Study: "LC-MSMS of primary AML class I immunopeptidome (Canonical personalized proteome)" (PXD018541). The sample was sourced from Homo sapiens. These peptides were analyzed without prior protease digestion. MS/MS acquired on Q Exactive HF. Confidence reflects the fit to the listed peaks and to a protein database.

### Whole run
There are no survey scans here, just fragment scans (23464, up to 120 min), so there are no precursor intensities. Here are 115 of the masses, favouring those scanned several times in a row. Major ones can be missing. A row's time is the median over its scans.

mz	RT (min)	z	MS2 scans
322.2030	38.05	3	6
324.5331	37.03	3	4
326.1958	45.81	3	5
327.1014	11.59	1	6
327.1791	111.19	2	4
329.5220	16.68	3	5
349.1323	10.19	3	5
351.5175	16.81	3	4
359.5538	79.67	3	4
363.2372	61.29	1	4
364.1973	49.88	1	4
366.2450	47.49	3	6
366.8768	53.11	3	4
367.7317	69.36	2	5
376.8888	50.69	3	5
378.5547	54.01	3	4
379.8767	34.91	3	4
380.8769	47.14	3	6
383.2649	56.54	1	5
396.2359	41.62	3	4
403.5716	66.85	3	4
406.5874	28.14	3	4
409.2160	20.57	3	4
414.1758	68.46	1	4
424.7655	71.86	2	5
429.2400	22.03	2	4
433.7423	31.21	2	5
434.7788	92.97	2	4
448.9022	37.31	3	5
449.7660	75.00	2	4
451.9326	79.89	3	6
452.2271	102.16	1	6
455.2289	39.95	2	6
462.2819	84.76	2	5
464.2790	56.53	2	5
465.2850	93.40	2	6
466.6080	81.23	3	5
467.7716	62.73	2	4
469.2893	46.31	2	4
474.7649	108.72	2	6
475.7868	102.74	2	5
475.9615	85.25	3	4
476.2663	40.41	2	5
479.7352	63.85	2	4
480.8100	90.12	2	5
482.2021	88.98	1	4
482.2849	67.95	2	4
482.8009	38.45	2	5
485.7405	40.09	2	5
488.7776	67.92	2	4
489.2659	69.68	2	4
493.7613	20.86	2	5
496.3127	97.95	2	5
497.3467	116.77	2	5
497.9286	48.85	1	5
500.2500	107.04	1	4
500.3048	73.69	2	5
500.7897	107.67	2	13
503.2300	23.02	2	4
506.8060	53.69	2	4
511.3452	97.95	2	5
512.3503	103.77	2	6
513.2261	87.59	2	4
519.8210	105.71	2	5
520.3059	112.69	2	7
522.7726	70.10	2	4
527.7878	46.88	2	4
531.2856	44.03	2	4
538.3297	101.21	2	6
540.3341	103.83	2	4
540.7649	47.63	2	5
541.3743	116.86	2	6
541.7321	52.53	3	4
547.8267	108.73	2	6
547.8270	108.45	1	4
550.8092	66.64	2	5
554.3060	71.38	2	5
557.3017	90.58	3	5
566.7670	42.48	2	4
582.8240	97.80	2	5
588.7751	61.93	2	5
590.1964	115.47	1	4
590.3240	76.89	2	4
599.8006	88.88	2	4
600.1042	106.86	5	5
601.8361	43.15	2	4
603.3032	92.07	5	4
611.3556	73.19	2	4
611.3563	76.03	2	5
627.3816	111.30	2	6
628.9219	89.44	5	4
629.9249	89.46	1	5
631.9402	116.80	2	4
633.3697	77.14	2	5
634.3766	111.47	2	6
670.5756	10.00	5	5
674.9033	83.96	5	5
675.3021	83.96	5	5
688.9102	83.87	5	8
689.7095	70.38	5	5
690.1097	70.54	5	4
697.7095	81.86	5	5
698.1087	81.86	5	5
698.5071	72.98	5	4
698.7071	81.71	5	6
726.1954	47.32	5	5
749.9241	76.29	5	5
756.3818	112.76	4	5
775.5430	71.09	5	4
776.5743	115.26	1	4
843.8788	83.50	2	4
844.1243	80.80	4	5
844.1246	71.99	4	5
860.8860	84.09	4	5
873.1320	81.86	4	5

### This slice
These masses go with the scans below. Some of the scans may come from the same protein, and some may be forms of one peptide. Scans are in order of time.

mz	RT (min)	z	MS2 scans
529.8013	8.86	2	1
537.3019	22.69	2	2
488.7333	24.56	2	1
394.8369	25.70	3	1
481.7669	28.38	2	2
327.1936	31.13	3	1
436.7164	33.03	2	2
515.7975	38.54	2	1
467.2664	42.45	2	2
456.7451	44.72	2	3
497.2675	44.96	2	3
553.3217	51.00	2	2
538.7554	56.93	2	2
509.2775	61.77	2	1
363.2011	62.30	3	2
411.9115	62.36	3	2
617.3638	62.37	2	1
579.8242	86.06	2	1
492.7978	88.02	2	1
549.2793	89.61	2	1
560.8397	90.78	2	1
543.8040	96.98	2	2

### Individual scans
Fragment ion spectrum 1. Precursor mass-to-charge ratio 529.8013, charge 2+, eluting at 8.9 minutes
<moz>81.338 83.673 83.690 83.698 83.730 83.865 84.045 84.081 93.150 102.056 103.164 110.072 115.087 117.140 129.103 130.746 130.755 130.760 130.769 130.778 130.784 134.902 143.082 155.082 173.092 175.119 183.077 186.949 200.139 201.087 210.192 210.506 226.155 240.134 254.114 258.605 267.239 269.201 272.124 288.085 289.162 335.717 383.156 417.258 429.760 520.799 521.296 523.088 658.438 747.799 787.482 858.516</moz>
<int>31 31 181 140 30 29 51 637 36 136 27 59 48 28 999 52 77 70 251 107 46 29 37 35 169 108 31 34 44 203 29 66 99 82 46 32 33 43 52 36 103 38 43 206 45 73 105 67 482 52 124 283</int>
Likeliest peptide: EAAEKLKNR (near certain)
From: DNA replication licensing factor MCM5 (MCM5, P33992)
What each peak is: 84.081 immonium K-NH3, 658.438 y5, 858.516 y7, 417.258 y3, 201.087 b2, 173.092 a2, 102.056 a1, 787.482 y6, 175.119 y1, 289.162 y2, 520.799 precursor-H2O++, 272.124 b3, 84.045 immonium E-H2O, 254.114 b3-H2O, 429.760 y7++, 383.156 b4-H2O, 183.077 b2-H2O

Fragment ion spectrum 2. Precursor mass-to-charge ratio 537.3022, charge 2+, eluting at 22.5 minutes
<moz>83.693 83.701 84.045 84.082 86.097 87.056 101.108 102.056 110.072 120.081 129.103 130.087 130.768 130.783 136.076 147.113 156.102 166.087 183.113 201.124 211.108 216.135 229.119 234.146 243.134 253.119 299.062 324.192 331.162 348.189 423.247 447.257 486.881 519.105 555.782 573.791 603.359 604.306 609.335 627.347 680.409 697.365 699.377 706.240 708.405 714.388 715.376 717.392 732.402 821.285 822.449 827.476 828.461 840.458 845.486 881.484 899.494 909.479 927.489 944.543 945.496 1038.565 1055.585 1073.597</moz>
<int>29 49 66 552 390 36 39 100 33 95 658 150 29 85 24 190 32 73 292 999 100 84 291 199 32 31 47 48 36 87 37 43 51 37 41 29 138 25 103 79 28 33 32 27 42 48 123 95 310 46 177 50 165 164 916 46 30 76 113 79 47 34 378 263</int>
Likeliest peptide: EVLERVNSK (near certain)
From: E3 ubiquitin-protein ligase BRE1A (RNF20, Q5VTR2)
What each peak is: 201.124 a2, 845.486 y7, 129.103 y1-H2O, 84.082 immonium K-NH3, 86.097 immonium L/I, 732.402 y6, 229.119 b2, 1073.597 precursor, 234.146 y2, 147.113 y1, 822.449 b7-H2O, 828.461 y7-NH3, 840.458 b7, 130.087 y1-NH3, 603.359 y5, 715.376 y6-NH3, 927.489 b8, 609.335 b5-H2O, 102.056 a1, 211.108 b2-H2O, 348.189 y3, 216.135 y2-H2O, 627.347 b5, 909.479 b8-H2O, 84.045 immonium E-H2O, 827.476 y7-H2O, 324.192 b3-H2O, 714.388 y6-H2O, 447.257 y4, 708.405 b6-H2O, 101.108 immonium K, 423.247 y7++, 331.162 y3-NH3, 87.056 immonium N, 243.134 internal LE, 899.494 a8

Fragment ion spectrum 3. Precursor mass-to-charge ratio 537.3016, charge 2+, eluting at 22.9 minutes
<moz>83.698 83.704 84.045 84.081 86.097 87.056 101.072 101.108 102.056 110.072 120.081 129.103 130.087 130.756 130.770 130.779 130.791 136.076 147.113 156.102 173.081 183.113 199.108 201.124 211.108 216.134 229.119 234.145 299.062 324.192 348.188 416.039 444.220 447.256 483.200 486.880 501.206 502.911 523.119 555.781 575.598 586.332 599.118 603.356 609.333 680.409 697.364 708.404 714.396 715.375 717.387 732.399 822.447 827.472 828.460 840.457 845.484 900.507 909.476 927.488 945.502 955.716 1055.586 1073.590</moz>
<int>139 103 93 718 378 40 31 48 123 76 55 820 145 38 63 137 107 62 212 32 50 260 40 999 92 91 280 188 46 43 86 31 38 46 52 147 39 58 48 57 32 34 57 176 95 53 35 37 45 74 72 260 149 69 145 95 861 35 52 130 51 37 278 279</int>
Same precursor as scan 2 and at about the same time. The peaks in common include scan 2's b8, y1, y2, y3, y4, y5, y6 and y7.
Likeliest peptide: EVLERVNSK (near certain)
From: E3 ubiquitin-protein ligase BRE1A (RNF20, Q5VTR2)
What each peak is: 201.124 a2, 845.484 y7, 129.103 y1-H2O, 84.081 immonium K-NH3, 86.097 immonium L/I, 229.119 b2, 1073.590 precursor, 732.399 y6, 147.113 y1, 234.145 y2, 603.356 y5, 822.447 b7-H2O, 828.460 y7-NH3, 130.087 y1-NH3, 927.488 b8, 102.056 a1, 609.333 b5-H2O, 840.457 b7, 84.045 immonium E-H2O, 211.108 b2-H2O, 216.134 y2-H2O, 348.188 y3, 715.375 y6-NH3, 827.472 y7-H2O, 909.476 b8-H2O, 101.108 immonium K, 447.256 y4, 714.396 y6-H2O, 324.192 b3-H2O, 87.056 immonium N, 708.404 b6-H2O, 586.332 y5-NH3

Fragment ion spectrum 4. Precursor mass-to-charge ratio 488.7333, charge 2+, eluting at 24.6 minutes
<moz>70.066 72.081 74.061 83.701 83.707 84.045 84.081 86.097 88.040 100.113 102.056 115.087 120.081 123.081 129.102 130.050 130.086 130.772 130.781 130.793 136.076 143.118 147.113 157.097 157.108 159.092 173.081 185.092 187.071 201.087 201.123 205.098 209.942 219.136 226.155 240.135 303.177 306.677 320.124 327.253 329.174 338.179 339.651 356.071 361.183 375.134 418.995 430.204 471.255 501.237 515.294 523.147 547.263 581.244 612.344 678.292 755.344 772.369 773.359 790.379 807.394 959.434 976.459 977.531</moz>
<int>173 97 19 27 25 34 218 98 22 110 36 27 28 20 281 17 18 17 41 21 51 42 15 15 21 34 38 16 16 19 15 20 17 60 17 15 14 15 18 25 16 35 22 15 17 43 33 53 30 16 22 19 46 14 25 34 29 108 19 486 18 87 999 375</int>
Likeliest peptide: RSGEARDW (very likely)
From: Transcriptional repressor p66-alpha (GATAD2A, Q86YP4)
What each peak is: 976.459 precursor, 772.369 b7, 430.204 b4, 547.263 y4, 102.056 immonium E, 159.092 immonium W, 84.045 immonium E-H2O, 755.344 b7-NH3, 88.040 immonium D, 205.098 y1, 320.124 y2, 501.237 b5, 329.174 b6++

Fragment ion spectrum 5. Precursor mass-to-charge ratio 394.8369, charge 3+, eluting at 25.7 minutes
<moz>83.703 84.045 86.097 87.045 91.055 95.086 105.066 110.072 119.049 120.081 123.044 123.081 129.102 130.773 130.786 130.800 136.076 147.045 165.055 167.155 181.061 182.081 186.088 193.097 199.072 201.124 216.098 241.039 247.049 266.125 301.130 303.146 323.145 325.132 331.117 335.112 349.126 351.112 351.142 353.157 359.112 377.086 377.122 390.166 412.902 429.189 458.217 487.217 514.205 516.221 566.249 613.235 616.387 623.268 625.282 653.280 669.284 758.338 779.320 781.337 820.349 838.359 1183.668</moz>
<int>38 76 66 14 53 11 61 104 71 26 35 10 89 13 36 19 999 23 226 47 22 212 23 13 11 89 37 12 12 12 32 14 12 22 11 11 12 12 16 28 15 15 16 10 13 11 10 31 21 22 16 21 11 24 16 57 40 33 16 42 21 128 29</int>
Likeliest peptide: SQHYHQGYY (near certain)
From: Heterogeneous nuclear ribonucleoprotein U (HNRNPU, Q00839)
What each peak is: 136.076 immonium Y, 182.081 y1, 838.359 b7, 110.072 immonium H, 84.045 immonium Q-NH3, 653.280 b5, 781.337 b6, 216.098 b2, 301.130 internal HY, 353.157 b3, 186.088 internal QG, 516.221 b4, 820.349 b7-H2O, 625.282 a5, 566.249 internal QHYH, 323.145 internal HQG, 266.125 internal QH, 429.189 internal QHY, 199.072 b2-NH3

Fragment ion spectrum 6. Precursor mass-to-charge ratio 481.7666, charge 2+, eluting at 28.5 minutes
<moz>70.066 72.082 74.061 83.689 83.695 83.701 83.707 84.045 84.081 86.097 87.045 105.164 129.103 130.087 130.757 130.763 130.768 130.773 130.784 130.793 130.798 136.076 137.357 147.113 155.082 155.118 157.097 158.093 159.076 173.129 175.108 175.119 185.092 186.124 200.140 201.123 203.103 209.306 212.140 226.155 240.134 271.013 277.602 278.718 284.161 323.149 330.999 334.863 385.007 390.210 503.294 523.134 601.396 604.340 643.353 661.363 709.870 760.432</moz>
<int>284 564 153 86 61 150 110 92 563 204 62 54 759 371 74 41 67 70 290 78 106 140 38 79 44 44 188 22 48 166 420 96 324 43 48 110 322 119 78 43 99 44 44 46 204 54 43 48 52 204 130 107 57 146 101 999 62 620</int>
Likeliest peptide: TTVGTLSQR (near certain)
From: 26S proteasome non-ATPase regulatory subunit 7 (PSMD7, P51665)
What each peak is: 661.363 y6, 129.103 internal VG-CO, 760.432 y7, 72.082 immonium V, 175.108 a2, 185.092 b2-H2O, 203.103 b2, 86.097 immonium L/I, 284.161 b3-H2O, 390.210 y3, 157.097 internal VG, 173.129 internal TV-CO, 74.061 a1, 604.340 y5, 503.294 y4, 201.123 internal TV, 643.353 y6-H2O, 175.119 y1, 84.045 immonium Q-NH3, 159.076 internal GT, 158.093 y1-NH3

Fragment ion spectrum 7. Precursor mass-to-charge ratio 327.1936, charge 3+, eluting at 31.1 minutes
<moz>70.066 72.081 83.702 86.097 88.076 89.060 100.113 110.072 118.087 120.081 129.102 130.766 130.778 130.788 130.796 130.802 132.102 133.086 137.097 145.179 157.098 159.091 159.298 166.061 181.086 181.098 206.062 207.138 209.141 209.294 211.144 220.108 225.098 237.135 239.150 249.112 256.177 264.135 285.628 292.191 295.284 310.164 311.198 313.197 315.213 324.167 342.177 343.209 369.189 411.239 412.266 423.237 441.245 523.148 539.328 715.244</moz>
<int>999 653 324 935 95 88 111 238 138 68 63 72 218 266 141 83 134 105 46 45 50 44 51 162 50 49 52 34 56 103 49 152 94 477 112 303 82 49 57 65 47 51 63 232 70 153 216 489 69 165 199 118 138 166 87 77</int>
Likeliest peptide: VRSPVVHSV (near certain)
From: Adhesion G-protein coupled receptor G5 (ADGRG5, Q8IZF4)
What each peak is: 70.066 immonium P, 72.081 immonium V, 343.209 b3, 110.072 immonium H, 342.177 y3, 324.167 y3-H2O, 118.087 y1, 441.245 y4, 423.237 b4-NH3, 239.150 b2-NH3, 539.328 b5, 256.177 b2, 315.213 a3

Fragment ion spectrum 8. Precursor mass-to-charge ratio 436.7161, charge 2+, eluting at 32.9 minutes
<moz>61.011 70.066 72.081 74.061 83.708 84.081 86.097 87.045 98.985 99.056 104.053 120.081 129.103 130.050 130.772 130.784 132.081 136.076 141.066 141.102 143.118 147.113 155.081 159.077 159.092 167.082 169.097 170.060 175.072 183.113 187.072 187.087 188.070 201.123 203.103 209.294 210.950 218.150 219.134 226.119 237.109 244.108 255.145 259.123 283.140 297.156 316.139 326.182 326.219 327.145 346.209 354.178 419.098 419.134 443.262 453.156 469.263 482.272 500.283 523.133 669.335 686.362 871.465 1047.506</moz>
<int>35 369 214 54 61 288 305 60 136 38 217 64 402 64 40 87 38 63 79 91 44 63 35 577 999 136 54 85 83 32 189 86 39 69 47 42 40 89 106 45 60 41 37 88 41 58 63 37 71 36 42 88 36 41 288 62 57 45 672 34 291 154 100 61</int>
Likeliest peptide: DAWGPGAAK (near certain)
From: Transferrin receptor protein 1 (TFRC, P02786) (or a close relative)
What each peak is: 159.092 immonium W, 500.283 y6, 159.077 a2, 129.103 y1-H2O, 70.066 immonium P, 669.335 y7-NH3, 443.262 y5, 84.081 immonium K-NH3, 187.072 b2, 686.362 y7, 218.150 y2, 201.123 y2-NH3, 147.113 y1, 297.156 internal PGAA, 226.119 internal PGA, 346.209 y4, 283.140 internal GPGA, 244.108 internal WG, 155.081 internal GP

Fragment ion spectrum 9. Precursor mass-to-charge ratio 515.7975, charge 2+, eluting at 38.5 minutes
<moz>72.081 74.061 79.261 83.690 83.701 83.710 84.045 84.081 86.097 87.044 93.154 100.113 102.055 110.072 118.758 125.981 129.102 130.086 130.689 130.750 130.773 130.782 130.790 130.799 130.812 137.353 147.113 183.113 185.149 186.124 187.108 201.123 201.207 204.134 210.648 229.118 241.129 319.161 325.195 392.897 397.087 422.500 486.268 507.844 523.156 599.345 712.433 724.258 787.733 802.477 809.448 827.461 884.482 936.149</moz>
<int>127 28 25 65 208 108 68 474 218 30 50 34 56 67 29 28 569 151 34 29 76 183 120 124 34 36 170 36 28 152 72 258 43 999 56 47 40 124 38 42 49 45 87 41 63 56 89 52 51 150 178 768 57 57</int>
Likeliest peptide: EVTRILDGK (near certain)
From: SH3 domain-binding glutamic acid-rich-like protein 3 (SH3BGRL3, Q9H299)
What each peak is: 204.134 y2, 827.461 b7, 129.102 y1-H2O, 84.081 immonium K-NH3, 201.123 a2, 86.097 immonium L/I, 809.448 b7-H2O, 147.113 y1, 186.124 y2-H2O, 130.086 y1-NH3, 802.477 y7, 72.081 immonium V, 319.161 y3, 712.433 b6, 486.268 b4, 187.108 y2-NH3, 84.045 immonium E-H2O, 884.482 b8, 599.345 b5, 102.055 a1, 229.118 b2, 74.061 immonium T

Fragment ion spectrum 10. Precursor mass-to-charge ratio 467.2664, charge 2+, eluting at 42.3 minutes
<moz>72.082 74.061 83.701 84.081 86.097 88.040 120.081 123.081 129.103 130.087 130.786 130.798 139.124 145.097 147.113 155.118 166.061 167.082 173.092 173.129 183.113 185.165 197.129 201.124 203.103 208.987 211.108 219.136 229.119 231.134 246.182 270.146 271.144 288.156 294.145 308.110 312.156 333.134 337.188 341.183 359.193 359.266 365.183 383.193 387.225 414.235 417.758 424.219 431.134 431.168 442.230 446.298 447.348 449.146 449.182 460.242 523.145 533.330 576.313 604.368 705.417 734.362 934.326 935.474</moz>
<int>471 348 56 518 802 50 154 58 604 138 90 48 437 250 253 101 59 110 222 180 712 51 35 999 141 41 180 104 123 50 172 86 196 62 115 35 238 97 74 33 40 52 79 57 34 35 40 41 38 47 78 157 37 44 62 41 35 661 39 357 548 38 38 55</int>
Likeliest peptide: EVTASSLVK (near certain)
From: Alpha-adducin (ADD1, P35611)
What each peak is: 201.124 a2, 86.097 immonium L/I, 533.330 y5, 129.103 y1-H2O, 705.417 y7, 84.081 immonium K-NH3, 72.082 immonium V, 604.368 y6, 74.061 immonium T, 147.113 y1, 145.097 internal TA-CO, 312.156 b3-H2O, 173.092 internal TA, 211.108 b2-H2O, 246.182 y2, 446.298 y4, 130.087 y1-NH3, 229.119 b2, 270.146 internal SSL-H2O, 288.156 internal SSL, 383.193 b4-H2O, 359.266 y3, 359.193 internal VTAS, 387.225 internal SSLV

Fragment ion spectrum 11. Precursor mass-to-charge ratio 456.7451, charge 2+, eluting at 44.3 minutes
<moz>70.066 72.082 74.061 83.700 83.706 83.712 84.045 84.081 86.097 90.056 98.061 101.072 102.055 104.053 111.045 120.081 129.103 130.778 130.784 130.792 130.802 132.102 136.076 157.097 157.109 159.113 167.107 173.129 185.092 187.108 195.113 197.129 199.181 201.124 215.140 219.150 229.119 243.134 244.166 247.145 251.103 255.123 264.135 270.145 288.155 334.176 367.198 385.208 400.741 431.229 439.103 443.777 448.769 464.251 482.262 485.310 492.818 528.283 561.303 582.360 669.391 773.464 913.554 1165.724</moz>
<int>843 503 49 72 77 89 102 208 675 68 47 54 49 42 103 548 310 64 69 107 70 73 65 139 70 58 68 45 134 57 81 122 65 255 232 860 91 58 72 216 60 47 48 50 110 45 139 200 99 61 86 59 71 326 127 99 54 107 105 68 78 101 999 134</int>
Likeliest peptide: FVSPPPPTA (near certain)
From: Interferon regulatory factor 2-binding protein 2 (IRF2BP2, Q7Z5L9)
What each peak is: 219.150 a2, 70.066 immonium P, 120.081 immonium F, 72.082 immonium V, 464.251 y5-H2O, 247.145 b2, 385.208 y4, 157.097 internal SP-CO, 367.198 y4-H2O, 185.092 internal SP, 482.262 y5, 288.155 y3, 528.283 b5, 561.303 y6-H2O, 195.113 internal PP, 90.056 y1, 431.229 b4, 159.113 internal VS-CO, 187.108 internal VS, 270.145 y3-H2O, 74.061 immonium T, 334.176 b3

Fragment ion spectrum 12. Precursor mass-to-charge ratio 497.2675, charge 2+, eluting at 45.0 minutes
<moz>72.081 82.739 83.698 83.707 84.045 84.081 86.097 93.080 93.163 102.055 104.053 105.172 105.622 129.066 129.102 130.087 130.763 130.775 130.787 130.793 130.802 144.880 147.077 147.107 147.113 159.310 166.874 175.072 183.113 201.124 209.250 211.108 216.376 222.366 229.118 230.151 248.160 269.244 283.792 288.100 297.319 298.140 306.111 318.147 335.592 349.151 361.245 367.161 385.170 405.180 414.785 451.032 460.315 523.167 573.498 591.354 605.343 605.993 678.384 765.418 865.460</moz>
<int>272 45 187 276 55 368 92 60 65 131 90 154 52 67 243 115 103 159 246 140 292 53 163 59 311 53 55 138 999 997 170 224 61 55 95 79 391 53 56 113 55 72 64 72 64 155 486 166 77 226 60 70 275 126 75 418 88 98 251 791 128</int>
Likeliest peptide: EVSSMVLTK (near certain)
From: Heat shock cognate 71 kDa protein (HSPA8, P11142)
What each peak is: 201.124 a2, 765.418 y7, 361.245 y3, 591.354 y5, 248.160 y2, 84.081 immonium K-NH3, 147.113 y1, 460.315 y4, 72.081 immonium V, 678.384 y6, 129.102 y1-H2O, 405.180 internal VSSM, 211.108 b2-H2O, 147.077 internal SS-CO, 175.072 internal SS, 102.055 a1, 130.087 y1-NH3, 288.100 internal SSM-H2O, 229.118 b2, 86.097 immonium L/I, 104.053 immonium M, 230.151 y2-H2O, 385.170 b4-H2O, 298.140 b3-H2O, 318.147 internal SMV, 306.111 internal SSM, 84.045 immonium E-H2O

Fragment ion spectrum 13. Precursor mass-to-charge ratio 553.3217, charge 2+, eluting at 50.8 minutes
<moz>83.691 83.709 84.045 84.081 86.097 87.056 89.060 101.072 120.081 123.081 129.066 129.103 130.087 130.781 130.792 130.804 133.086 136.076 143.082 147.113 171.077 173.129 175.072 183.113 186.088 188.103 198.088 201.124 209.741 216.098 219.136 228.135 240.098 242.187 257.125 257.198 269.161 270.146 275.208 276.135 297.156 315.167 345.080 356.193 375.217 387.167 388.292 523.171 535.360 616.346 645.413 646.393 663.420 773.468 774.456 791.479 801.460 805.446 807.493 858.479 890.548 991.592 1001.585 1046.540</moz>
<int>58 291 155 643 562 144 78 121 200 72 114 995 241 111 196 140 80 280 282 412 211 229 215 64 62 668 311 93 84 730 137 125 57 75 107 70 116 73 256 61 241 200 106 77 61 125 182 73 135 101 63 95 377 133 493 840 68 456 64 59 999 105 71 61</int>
Likeliest peptide: NTVQQFLKK (near certain)
From: Protein FAM50B (FAM50B, Q9Y247)
What each peak is: 890.548 y7, 129.103 y1-H2O, 791.479 y6, 216.098 b2, 188.103 a2, 84.081 immonium K-NH3, 86.097 immonium L/I, 774.456 y6-NH3, 147.113 y1, 663.420 y5, 198.088 b2-H2O, 275.208 y2, 130.087 y1-NH3, 297.156 b3-H2O, 173.129 internal TV-CO, 315.167 b3, 120.081 immonium F, 388.292 y3, 84.045 immonium Q-NH3, 87.056 a1, 535.360 y4, 228.135 internal VQ, 101.072 immonium Q, 257.125 internal QQ, 991.592 y8, 646.393 y5-NH3, 201.124 internal TV, 356.193 internal VQQ, 242.187 internal LK, 257.198 y2-H2O, 183.113 internal TV-H2O, 276.135 internal QF

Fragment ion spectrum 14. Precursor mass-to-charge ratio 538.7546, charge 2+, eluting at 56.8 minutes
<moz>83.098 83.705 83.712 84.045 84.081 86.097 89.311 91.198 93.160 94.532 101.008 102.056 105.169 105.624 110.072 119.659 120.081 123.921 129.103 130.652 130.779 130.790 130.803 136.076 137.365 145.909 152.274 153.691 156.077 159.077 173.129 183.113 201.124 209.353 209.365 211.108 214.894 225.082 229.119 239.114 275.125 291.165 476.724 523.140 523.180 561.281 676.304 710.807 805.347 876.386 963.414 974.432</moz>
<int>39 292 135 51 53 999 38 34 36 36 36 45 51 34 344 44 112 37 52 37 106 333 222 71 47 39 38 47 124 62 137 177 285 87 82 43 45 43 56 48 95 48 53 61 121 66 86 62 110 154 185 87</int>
Likeliest peptide: ISAEDAERW (near certain)
From: Pre-mRNA-splicing factor SYF2 (SYF2, O95926)
What each peak is: 86.097 immonium L/I, 201.124 b2, 963.414 y8, 183.113 b2-H2O, 876.386 y7, 173.129 a2, 805.347 y6, 676.304 y5, 561.281 y4, 84.045 immonium E-H2O, 102.056 immonium E

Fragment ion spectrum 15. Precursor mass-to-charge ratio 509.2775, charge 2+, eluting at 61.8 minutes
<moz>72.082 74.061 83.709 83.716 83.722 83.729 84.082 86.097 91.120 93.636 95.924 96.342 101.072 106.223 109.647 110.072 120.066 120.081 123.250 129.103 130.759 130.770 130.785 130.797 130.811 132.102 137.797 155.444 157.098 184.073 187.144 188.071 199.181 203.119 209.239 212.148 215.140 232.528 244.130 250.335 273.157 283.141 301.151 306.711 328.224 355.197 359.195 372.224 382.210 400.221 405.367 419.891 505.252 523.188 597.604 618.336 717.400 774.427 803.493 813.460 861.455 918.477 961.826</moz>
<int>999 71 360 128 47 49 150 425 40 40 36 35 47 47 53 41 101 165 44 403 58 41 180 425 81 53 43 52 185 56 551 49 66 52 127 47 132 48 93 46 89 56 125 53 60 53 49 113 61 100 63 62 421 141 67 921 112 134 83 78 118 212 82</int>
Likeliest peptide: VGSGVIGRSW (near certain)
From: Lambda-crystallin homolog (CRYL1, Q9Y2S2)
What each peak is: 72.082 immonium V, 618.336 y5, 86.097 immonium L/I, 505.252 y4, 129.103 a2, 918.477 y9, 157.098 b2, 774.427 y7, 301.151 b4, 861.455 y8, 372.224 a5, 717.400 y6, 400.221 b5, 244.130 b3, 273.157 a4, 813.460 b9, 382.210 b5-H2O, 283.141 b4-H2O

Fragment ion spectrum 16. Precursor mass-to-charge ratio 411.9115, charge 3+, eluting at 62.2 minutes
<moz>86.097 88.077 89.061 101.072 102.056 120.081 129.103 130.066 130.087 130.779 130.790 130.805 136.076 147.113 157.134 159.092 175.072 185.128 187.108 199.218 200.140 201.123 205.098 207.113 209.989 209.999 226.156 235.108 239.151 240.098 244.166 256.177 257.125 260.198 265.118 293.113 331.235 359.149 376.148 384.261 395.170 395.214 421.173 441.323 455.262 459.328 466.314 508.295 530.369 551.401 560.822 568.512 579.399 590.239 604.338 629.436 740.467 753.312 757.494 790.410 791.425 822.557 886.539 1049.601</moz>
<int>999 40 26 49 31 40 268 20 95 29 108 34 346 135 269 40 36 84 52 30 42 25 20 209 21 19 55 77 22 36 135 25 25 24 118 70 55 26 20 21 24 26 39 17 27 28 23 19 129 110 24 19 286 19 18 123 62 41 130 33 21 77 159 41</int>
Likeliest peptide: LAYEQVAKALK (near certain)
From: Chloride intracellular channel protein 1 (CLIC1, O00299)
What each peak is: 86.097 immonium L/I, 136.076 immonium Y, 157.134 a2, 129.103 y1-H2O, 207.113 internal AY-CO, 886.539 y8, 147.113 y1, 757.494 y7, 530.369 y5, 629.436 y6, 265.118 internal YE-CO, 130.087 y1-NH3, 185.128 b2, 235.108 internal AY, 293.113 internal YE, 740.467 y7-NH3, 331.235 y3, 101.072 immonium Q, 200.140 internal AK, 1049.601 y9, 421.173 internal YEQ, 102.056 immonium E, 459.328 y4, 560.822 y10++, 260.198 y2, 384.261 internal AKAL, 441.323 y4-H2O

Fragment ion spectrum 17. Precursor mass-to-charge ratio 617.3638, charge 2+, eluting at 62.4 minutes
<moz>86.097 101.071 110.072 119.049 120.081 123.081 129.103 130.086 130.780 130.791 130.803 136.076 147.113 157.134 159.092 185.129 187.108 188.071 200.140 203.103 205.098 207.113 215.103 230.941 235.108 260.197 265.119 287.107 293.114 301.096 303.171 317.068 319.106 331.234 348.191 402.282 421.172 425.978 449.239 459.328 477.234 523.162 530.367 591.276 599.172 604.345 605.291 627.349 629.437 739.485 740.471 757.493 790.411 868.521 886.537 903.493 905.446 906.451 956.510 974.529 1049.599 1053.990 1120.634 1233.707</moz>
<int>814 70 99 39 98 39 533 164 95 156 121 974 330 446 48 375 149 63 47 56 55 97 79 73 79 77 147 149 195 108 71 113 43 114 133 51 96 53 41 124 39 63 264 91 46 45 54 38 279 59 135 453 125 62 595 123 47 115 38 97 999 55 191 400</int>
The same neutral mass as scan 16, in a different charge state and at about the same time. Recurring here: scan 16's y2, y3, y4, y5, y6, y7, y8 and y9.
Likeliest peptide: LAYEQVAKALK (near certain)
From: Chloride intracellular channel protein 1 (CLIC1, O00299)
What each peak is: 1049.599 y9, 136.076 immonium Y, 86.097 immonium L/I, 886.537 y8, 129.103 y1-H2O, 757.493 y7, 157.134 a2, 185.129 b2, 147.113 y1, 629.437 y6, 530.367 y5, 293.114 internal YE, 1120.634 y10, 130.086 y1-NH3, 265.119 internal YE-CO, 740.471 y7-NH3, 348.191 b3, 459.328 y4, 903.493 b8, 331.234 y3, 974.529 b9, 207.113 internal AY-CO, 421.172 internal YEQ, 235.108 internal AY, 260.197 y2, 101.071 immonium Q, 868.521 y8-H2O, 605.291 b5, 200.140 internal AK, 449.239 a4, 477.234 b4

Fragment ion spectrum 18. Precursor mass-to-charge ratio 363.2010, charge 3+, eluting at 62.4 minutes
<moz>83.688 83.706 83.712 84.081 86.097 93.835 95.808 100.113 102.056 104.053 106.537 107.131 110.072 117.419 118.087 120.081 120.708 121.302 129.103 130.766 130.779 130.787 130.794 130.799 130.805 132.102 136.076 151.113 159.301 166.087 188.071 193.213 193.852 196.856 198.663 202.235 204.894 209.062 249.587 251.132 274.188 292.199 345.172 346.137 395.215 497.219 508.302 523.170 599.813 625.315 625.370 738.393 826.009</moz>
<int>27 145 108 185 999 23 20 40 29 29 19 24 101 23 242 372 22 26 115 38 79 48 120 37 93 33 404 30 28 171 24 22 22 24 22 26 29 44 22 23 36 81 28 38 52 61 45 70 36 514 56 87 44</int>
Likeliest peptide: unassigned

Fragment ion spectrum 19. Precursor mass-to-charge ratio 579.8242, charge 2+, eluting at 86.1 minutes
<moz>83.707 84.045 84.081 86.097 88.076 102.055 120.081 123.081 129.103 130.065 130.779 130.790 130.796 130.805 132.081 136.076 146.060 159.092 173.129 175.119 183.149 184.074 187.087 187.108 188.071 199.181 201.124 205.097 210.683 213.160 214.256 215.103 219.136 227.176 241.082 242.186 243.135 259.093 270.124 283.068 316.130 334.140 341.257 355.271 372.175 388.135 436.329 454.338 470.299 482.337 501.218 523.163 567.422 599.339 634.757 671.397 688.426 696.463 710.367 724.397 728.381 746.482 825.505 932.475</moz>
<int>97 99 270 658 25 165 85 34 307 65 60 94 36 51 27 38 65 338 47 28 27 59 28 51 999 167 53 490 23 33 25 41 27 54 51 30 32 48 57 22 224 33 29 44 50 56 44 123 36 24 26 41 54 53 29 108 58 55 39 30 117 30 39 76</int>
Likeliest peptide: ILKVIEEEW (near certain)
From: Lamina-associated polypeptide 2, isoform alpha (TMPO, P42166)
What each peak is: 86.097 immonium L/I, 205.097 y1, 159.092 immonium W, 84.081 immonium K-NH3, 316.130 y2-H2O, 199.181 a2, 102.055 immonium E, 454.338 b4, 84.045 immonium E-H2O, 932.475 y7, 388.135 internal EEE, 696.463 b6, 227.176 b2, 567.422 b5, 372.175 internal IEE, 355.271 b3, 436.329 b4-H2O, 825.505 b7, 470.299 internal KVIE, 334.140 y2, 341.257 internal LKV, 187.087 y1-H2O, 501.218 internal IEEE

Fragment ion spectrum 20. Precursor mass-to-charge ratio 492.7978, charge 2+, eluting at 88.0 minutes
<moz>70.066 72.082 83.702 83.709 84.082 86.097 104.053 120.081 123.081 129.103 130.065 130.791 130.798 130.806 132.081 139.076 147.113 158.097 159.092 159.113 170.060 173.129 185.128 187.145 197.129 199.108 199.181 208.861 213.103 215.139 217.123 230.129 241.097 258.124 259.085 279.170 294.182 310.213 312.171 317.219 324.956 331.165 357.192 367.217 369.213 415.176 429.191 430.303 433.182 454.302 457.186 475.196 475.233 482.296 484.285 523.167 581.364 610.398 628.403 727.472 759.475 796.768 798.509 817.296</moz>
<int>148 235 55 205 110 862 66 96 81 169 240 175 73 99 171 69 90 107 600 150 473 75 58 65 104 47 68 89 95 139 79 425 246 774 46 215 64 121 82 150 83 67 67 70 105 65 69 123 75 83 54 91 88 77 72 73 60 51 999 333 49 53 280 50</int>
Likeliest peptide: WAVPTLGLK (near certain)
From: Cytochrome c oxidase subunit 2 (MT-CO2, P00403)
What each peak is: 628.403 y6, 86.097 immonium L/I, 258.124 b2, 159.092 immonium W, 230.129 a2, 727.472 y7, 798.509 y8, 72.082 immonium V, 129.103 y1-H2O, 317.219 y3, 70.066 immonium P, 215.139 internal TL, 430.303 y4, 84.082 immonium K-NH3, 369.213 internal AVPT, 197.129 internal VP, 147.113 y1, 482.296 internal PTLGL, 484.285 precursor-NH3++, 357.192 b3, 187.145 internal TL-CO, 610.398 y6-H2O, 199.108 internal PT

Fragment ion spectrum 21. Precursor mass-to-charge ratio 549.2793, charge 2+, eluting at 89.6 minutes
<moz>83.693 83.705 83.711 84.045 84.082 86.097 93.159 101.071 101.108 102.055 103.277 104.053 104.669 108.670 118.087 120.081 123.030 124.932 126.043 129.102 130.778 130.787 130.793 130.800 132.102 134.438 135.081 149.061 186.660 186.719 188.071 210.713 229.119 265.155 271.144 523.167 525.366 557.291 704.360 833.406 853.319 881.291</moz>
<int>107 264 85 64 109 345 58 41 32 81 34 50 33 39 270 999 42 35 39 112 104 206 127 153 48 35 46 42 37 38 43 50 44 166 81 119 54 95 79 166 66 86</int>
Likeliest peptide: KLDEAFEFV (very likely)
From: Dual specificity protein phosphatase 1 (DUSP1, P28562)
What each peak is: 120.081 immonium F, 86.097 immonium L/I, 118.087 y1, 265.155 y2, 833.406 b7, 84.082 immonium K-NH3, 557.291 b5, 102.055 immonium E, 704.360 b6, 84.045 immonium E-H2O, 229.119 internal LD, 101.108 a1

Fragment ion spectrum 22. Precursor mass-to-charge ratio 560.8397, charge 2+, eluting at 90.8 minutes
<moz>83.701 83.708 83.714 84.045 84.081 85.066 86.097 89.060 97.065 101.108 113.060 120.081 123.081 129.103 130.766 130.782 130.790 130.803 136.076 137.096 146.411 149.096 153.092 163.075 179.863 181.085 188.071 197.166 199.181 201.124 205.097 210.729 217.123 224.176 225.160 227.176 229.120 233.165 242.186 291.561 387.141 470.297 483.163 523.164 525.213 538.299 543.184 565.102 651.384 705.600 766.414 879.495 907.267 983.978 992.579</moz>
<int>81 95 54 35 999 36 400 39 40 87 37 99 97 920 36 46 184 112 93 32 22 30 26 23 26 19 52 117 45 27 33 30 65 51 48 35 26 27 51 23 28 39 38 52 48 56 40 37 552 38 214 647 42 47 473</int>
Likeliest peptide: KLLDIRSYL (near certain)
From: 26S proteasome non-ATPase regulatory subunit 7 (PSMD7, P51665)
What each peak is: 84.081 immonium K-NH3, 879.495 y7, 651.384 y5, 992.579 y8, 86.097 immonium L/I, 766.414 y6, 136.076 immonium Y, 101.108 a1, 538.299 y4, 224.176 b2-H2O, 242.186 b2, 225.160 b2-NH3, 199.181 internal LL-CO, 470.297 b4, 227.176 internal LL, 201.124 internal LD-CO, 229.120 internal LD

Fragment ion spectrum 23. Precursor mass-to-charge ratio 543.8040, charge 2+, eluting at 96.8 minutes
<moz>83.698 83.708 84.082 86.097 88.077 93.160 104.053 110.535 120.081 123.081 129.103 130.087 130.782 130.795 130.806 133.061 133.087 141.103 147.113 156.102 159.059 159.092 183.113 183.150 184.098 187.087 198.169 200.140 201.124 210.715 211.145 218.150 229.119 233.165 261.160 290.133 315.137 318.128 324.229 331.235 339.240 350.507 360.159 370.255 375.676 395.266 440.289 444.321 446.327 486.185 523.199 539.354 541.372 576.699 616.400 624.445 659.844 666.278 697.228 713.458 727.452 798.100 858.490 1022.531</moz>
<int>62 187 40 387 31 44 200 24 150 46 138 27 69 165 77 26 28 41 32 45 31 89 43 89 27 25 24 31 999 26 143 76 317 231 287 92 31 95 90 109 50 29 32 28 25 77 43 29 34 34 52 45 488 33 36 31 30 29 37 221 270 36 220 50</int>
Likeliest peptide: DIMWPIIAK (near certain)
From: Bifunctional coenzyme A synthase (COASY, Q13057)
What each peak is: 201.124 a2, 541.372 y5, 86.097 immonium L/I, 229.119 b2, 727.452 y6, 858.490 y7, 104.053 immonium M, 211.145 internal PI, 129.103 y1-H2O, 331.235 y3, 318.128 internal MW, 290.133 internal MW-CO, 324.229 internal PII, 159.092 immonium W, 183.150 internal PI-CO, 395.266 internal PIIA, 218.150 y2, 84.082 immonium K-NH3, 360.159 b3, 147.113 y1, 200.140 y2-H2O, 444.321 y4, 130.087 y1-NH3

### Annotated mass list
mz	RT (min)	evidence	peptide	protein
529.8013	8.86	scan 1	EAAEKLKNR	MCM5
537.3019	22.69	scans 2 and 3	EVLERVNSK	RNF20
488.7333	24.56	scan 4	RSGEARDW	GATAD2A
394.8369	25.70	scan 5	SQHYHQGYY	HNRNPU
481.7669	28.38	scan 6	TTVGTLSQR	PSMD7
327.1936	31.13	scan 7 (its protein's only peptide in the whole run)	VRSPVVHSV	ADGRG5 (rests on one peptide)
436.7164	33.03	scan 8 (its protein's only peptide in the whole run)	DAWGPGAAK	TFRC (or a close relative) (rests on one peptide)
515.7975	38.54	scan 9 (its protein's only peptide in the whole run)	EVTRILDGK	SH3BGRL3 (rests on one peptide)
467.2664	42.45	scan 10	EVTASSLVK	ADD1
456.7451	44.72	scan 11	FVSPPPPTA	IRF2BP2
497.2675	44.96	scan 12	EVSSMVLTK	HSPA8
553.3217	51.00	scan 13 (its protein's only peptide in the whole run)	NTVQQFLKK	FAM50B (rests on one peptide)
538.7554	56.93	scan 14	ISAEDAERW	SYF2
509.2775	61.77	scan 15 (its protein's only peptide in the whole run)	VGSGVIGRSW	CRYL1 (rests on one peptide)
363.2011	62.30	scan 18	unknown	-
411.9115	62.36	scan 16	LAYEQVAKALK	CLIC1
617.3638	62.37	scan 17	LAYEQVAKALK	CLIC1
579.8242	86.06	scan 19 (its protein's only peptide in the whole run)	ILKVIEEEW	TMPO (rests on one peptide)
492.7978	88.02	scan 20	WAVPTLGLK	MT-CO2
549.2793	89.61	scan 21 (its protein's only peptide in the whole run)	KLDEAFEFV	DUSP1 (rests on one peptide)
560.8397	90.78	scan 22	KLLDIRSYL	PSMD7
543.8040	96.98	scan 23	DIMWPIIAK	COASY

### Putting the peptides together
- Scans 6 and 22: 2 peptides of 26S proteasome non-ATPase regulatory subunit 7 (PSMD7, P51665). These scans cover residues 182-190 and 204-212 of its 324 residues.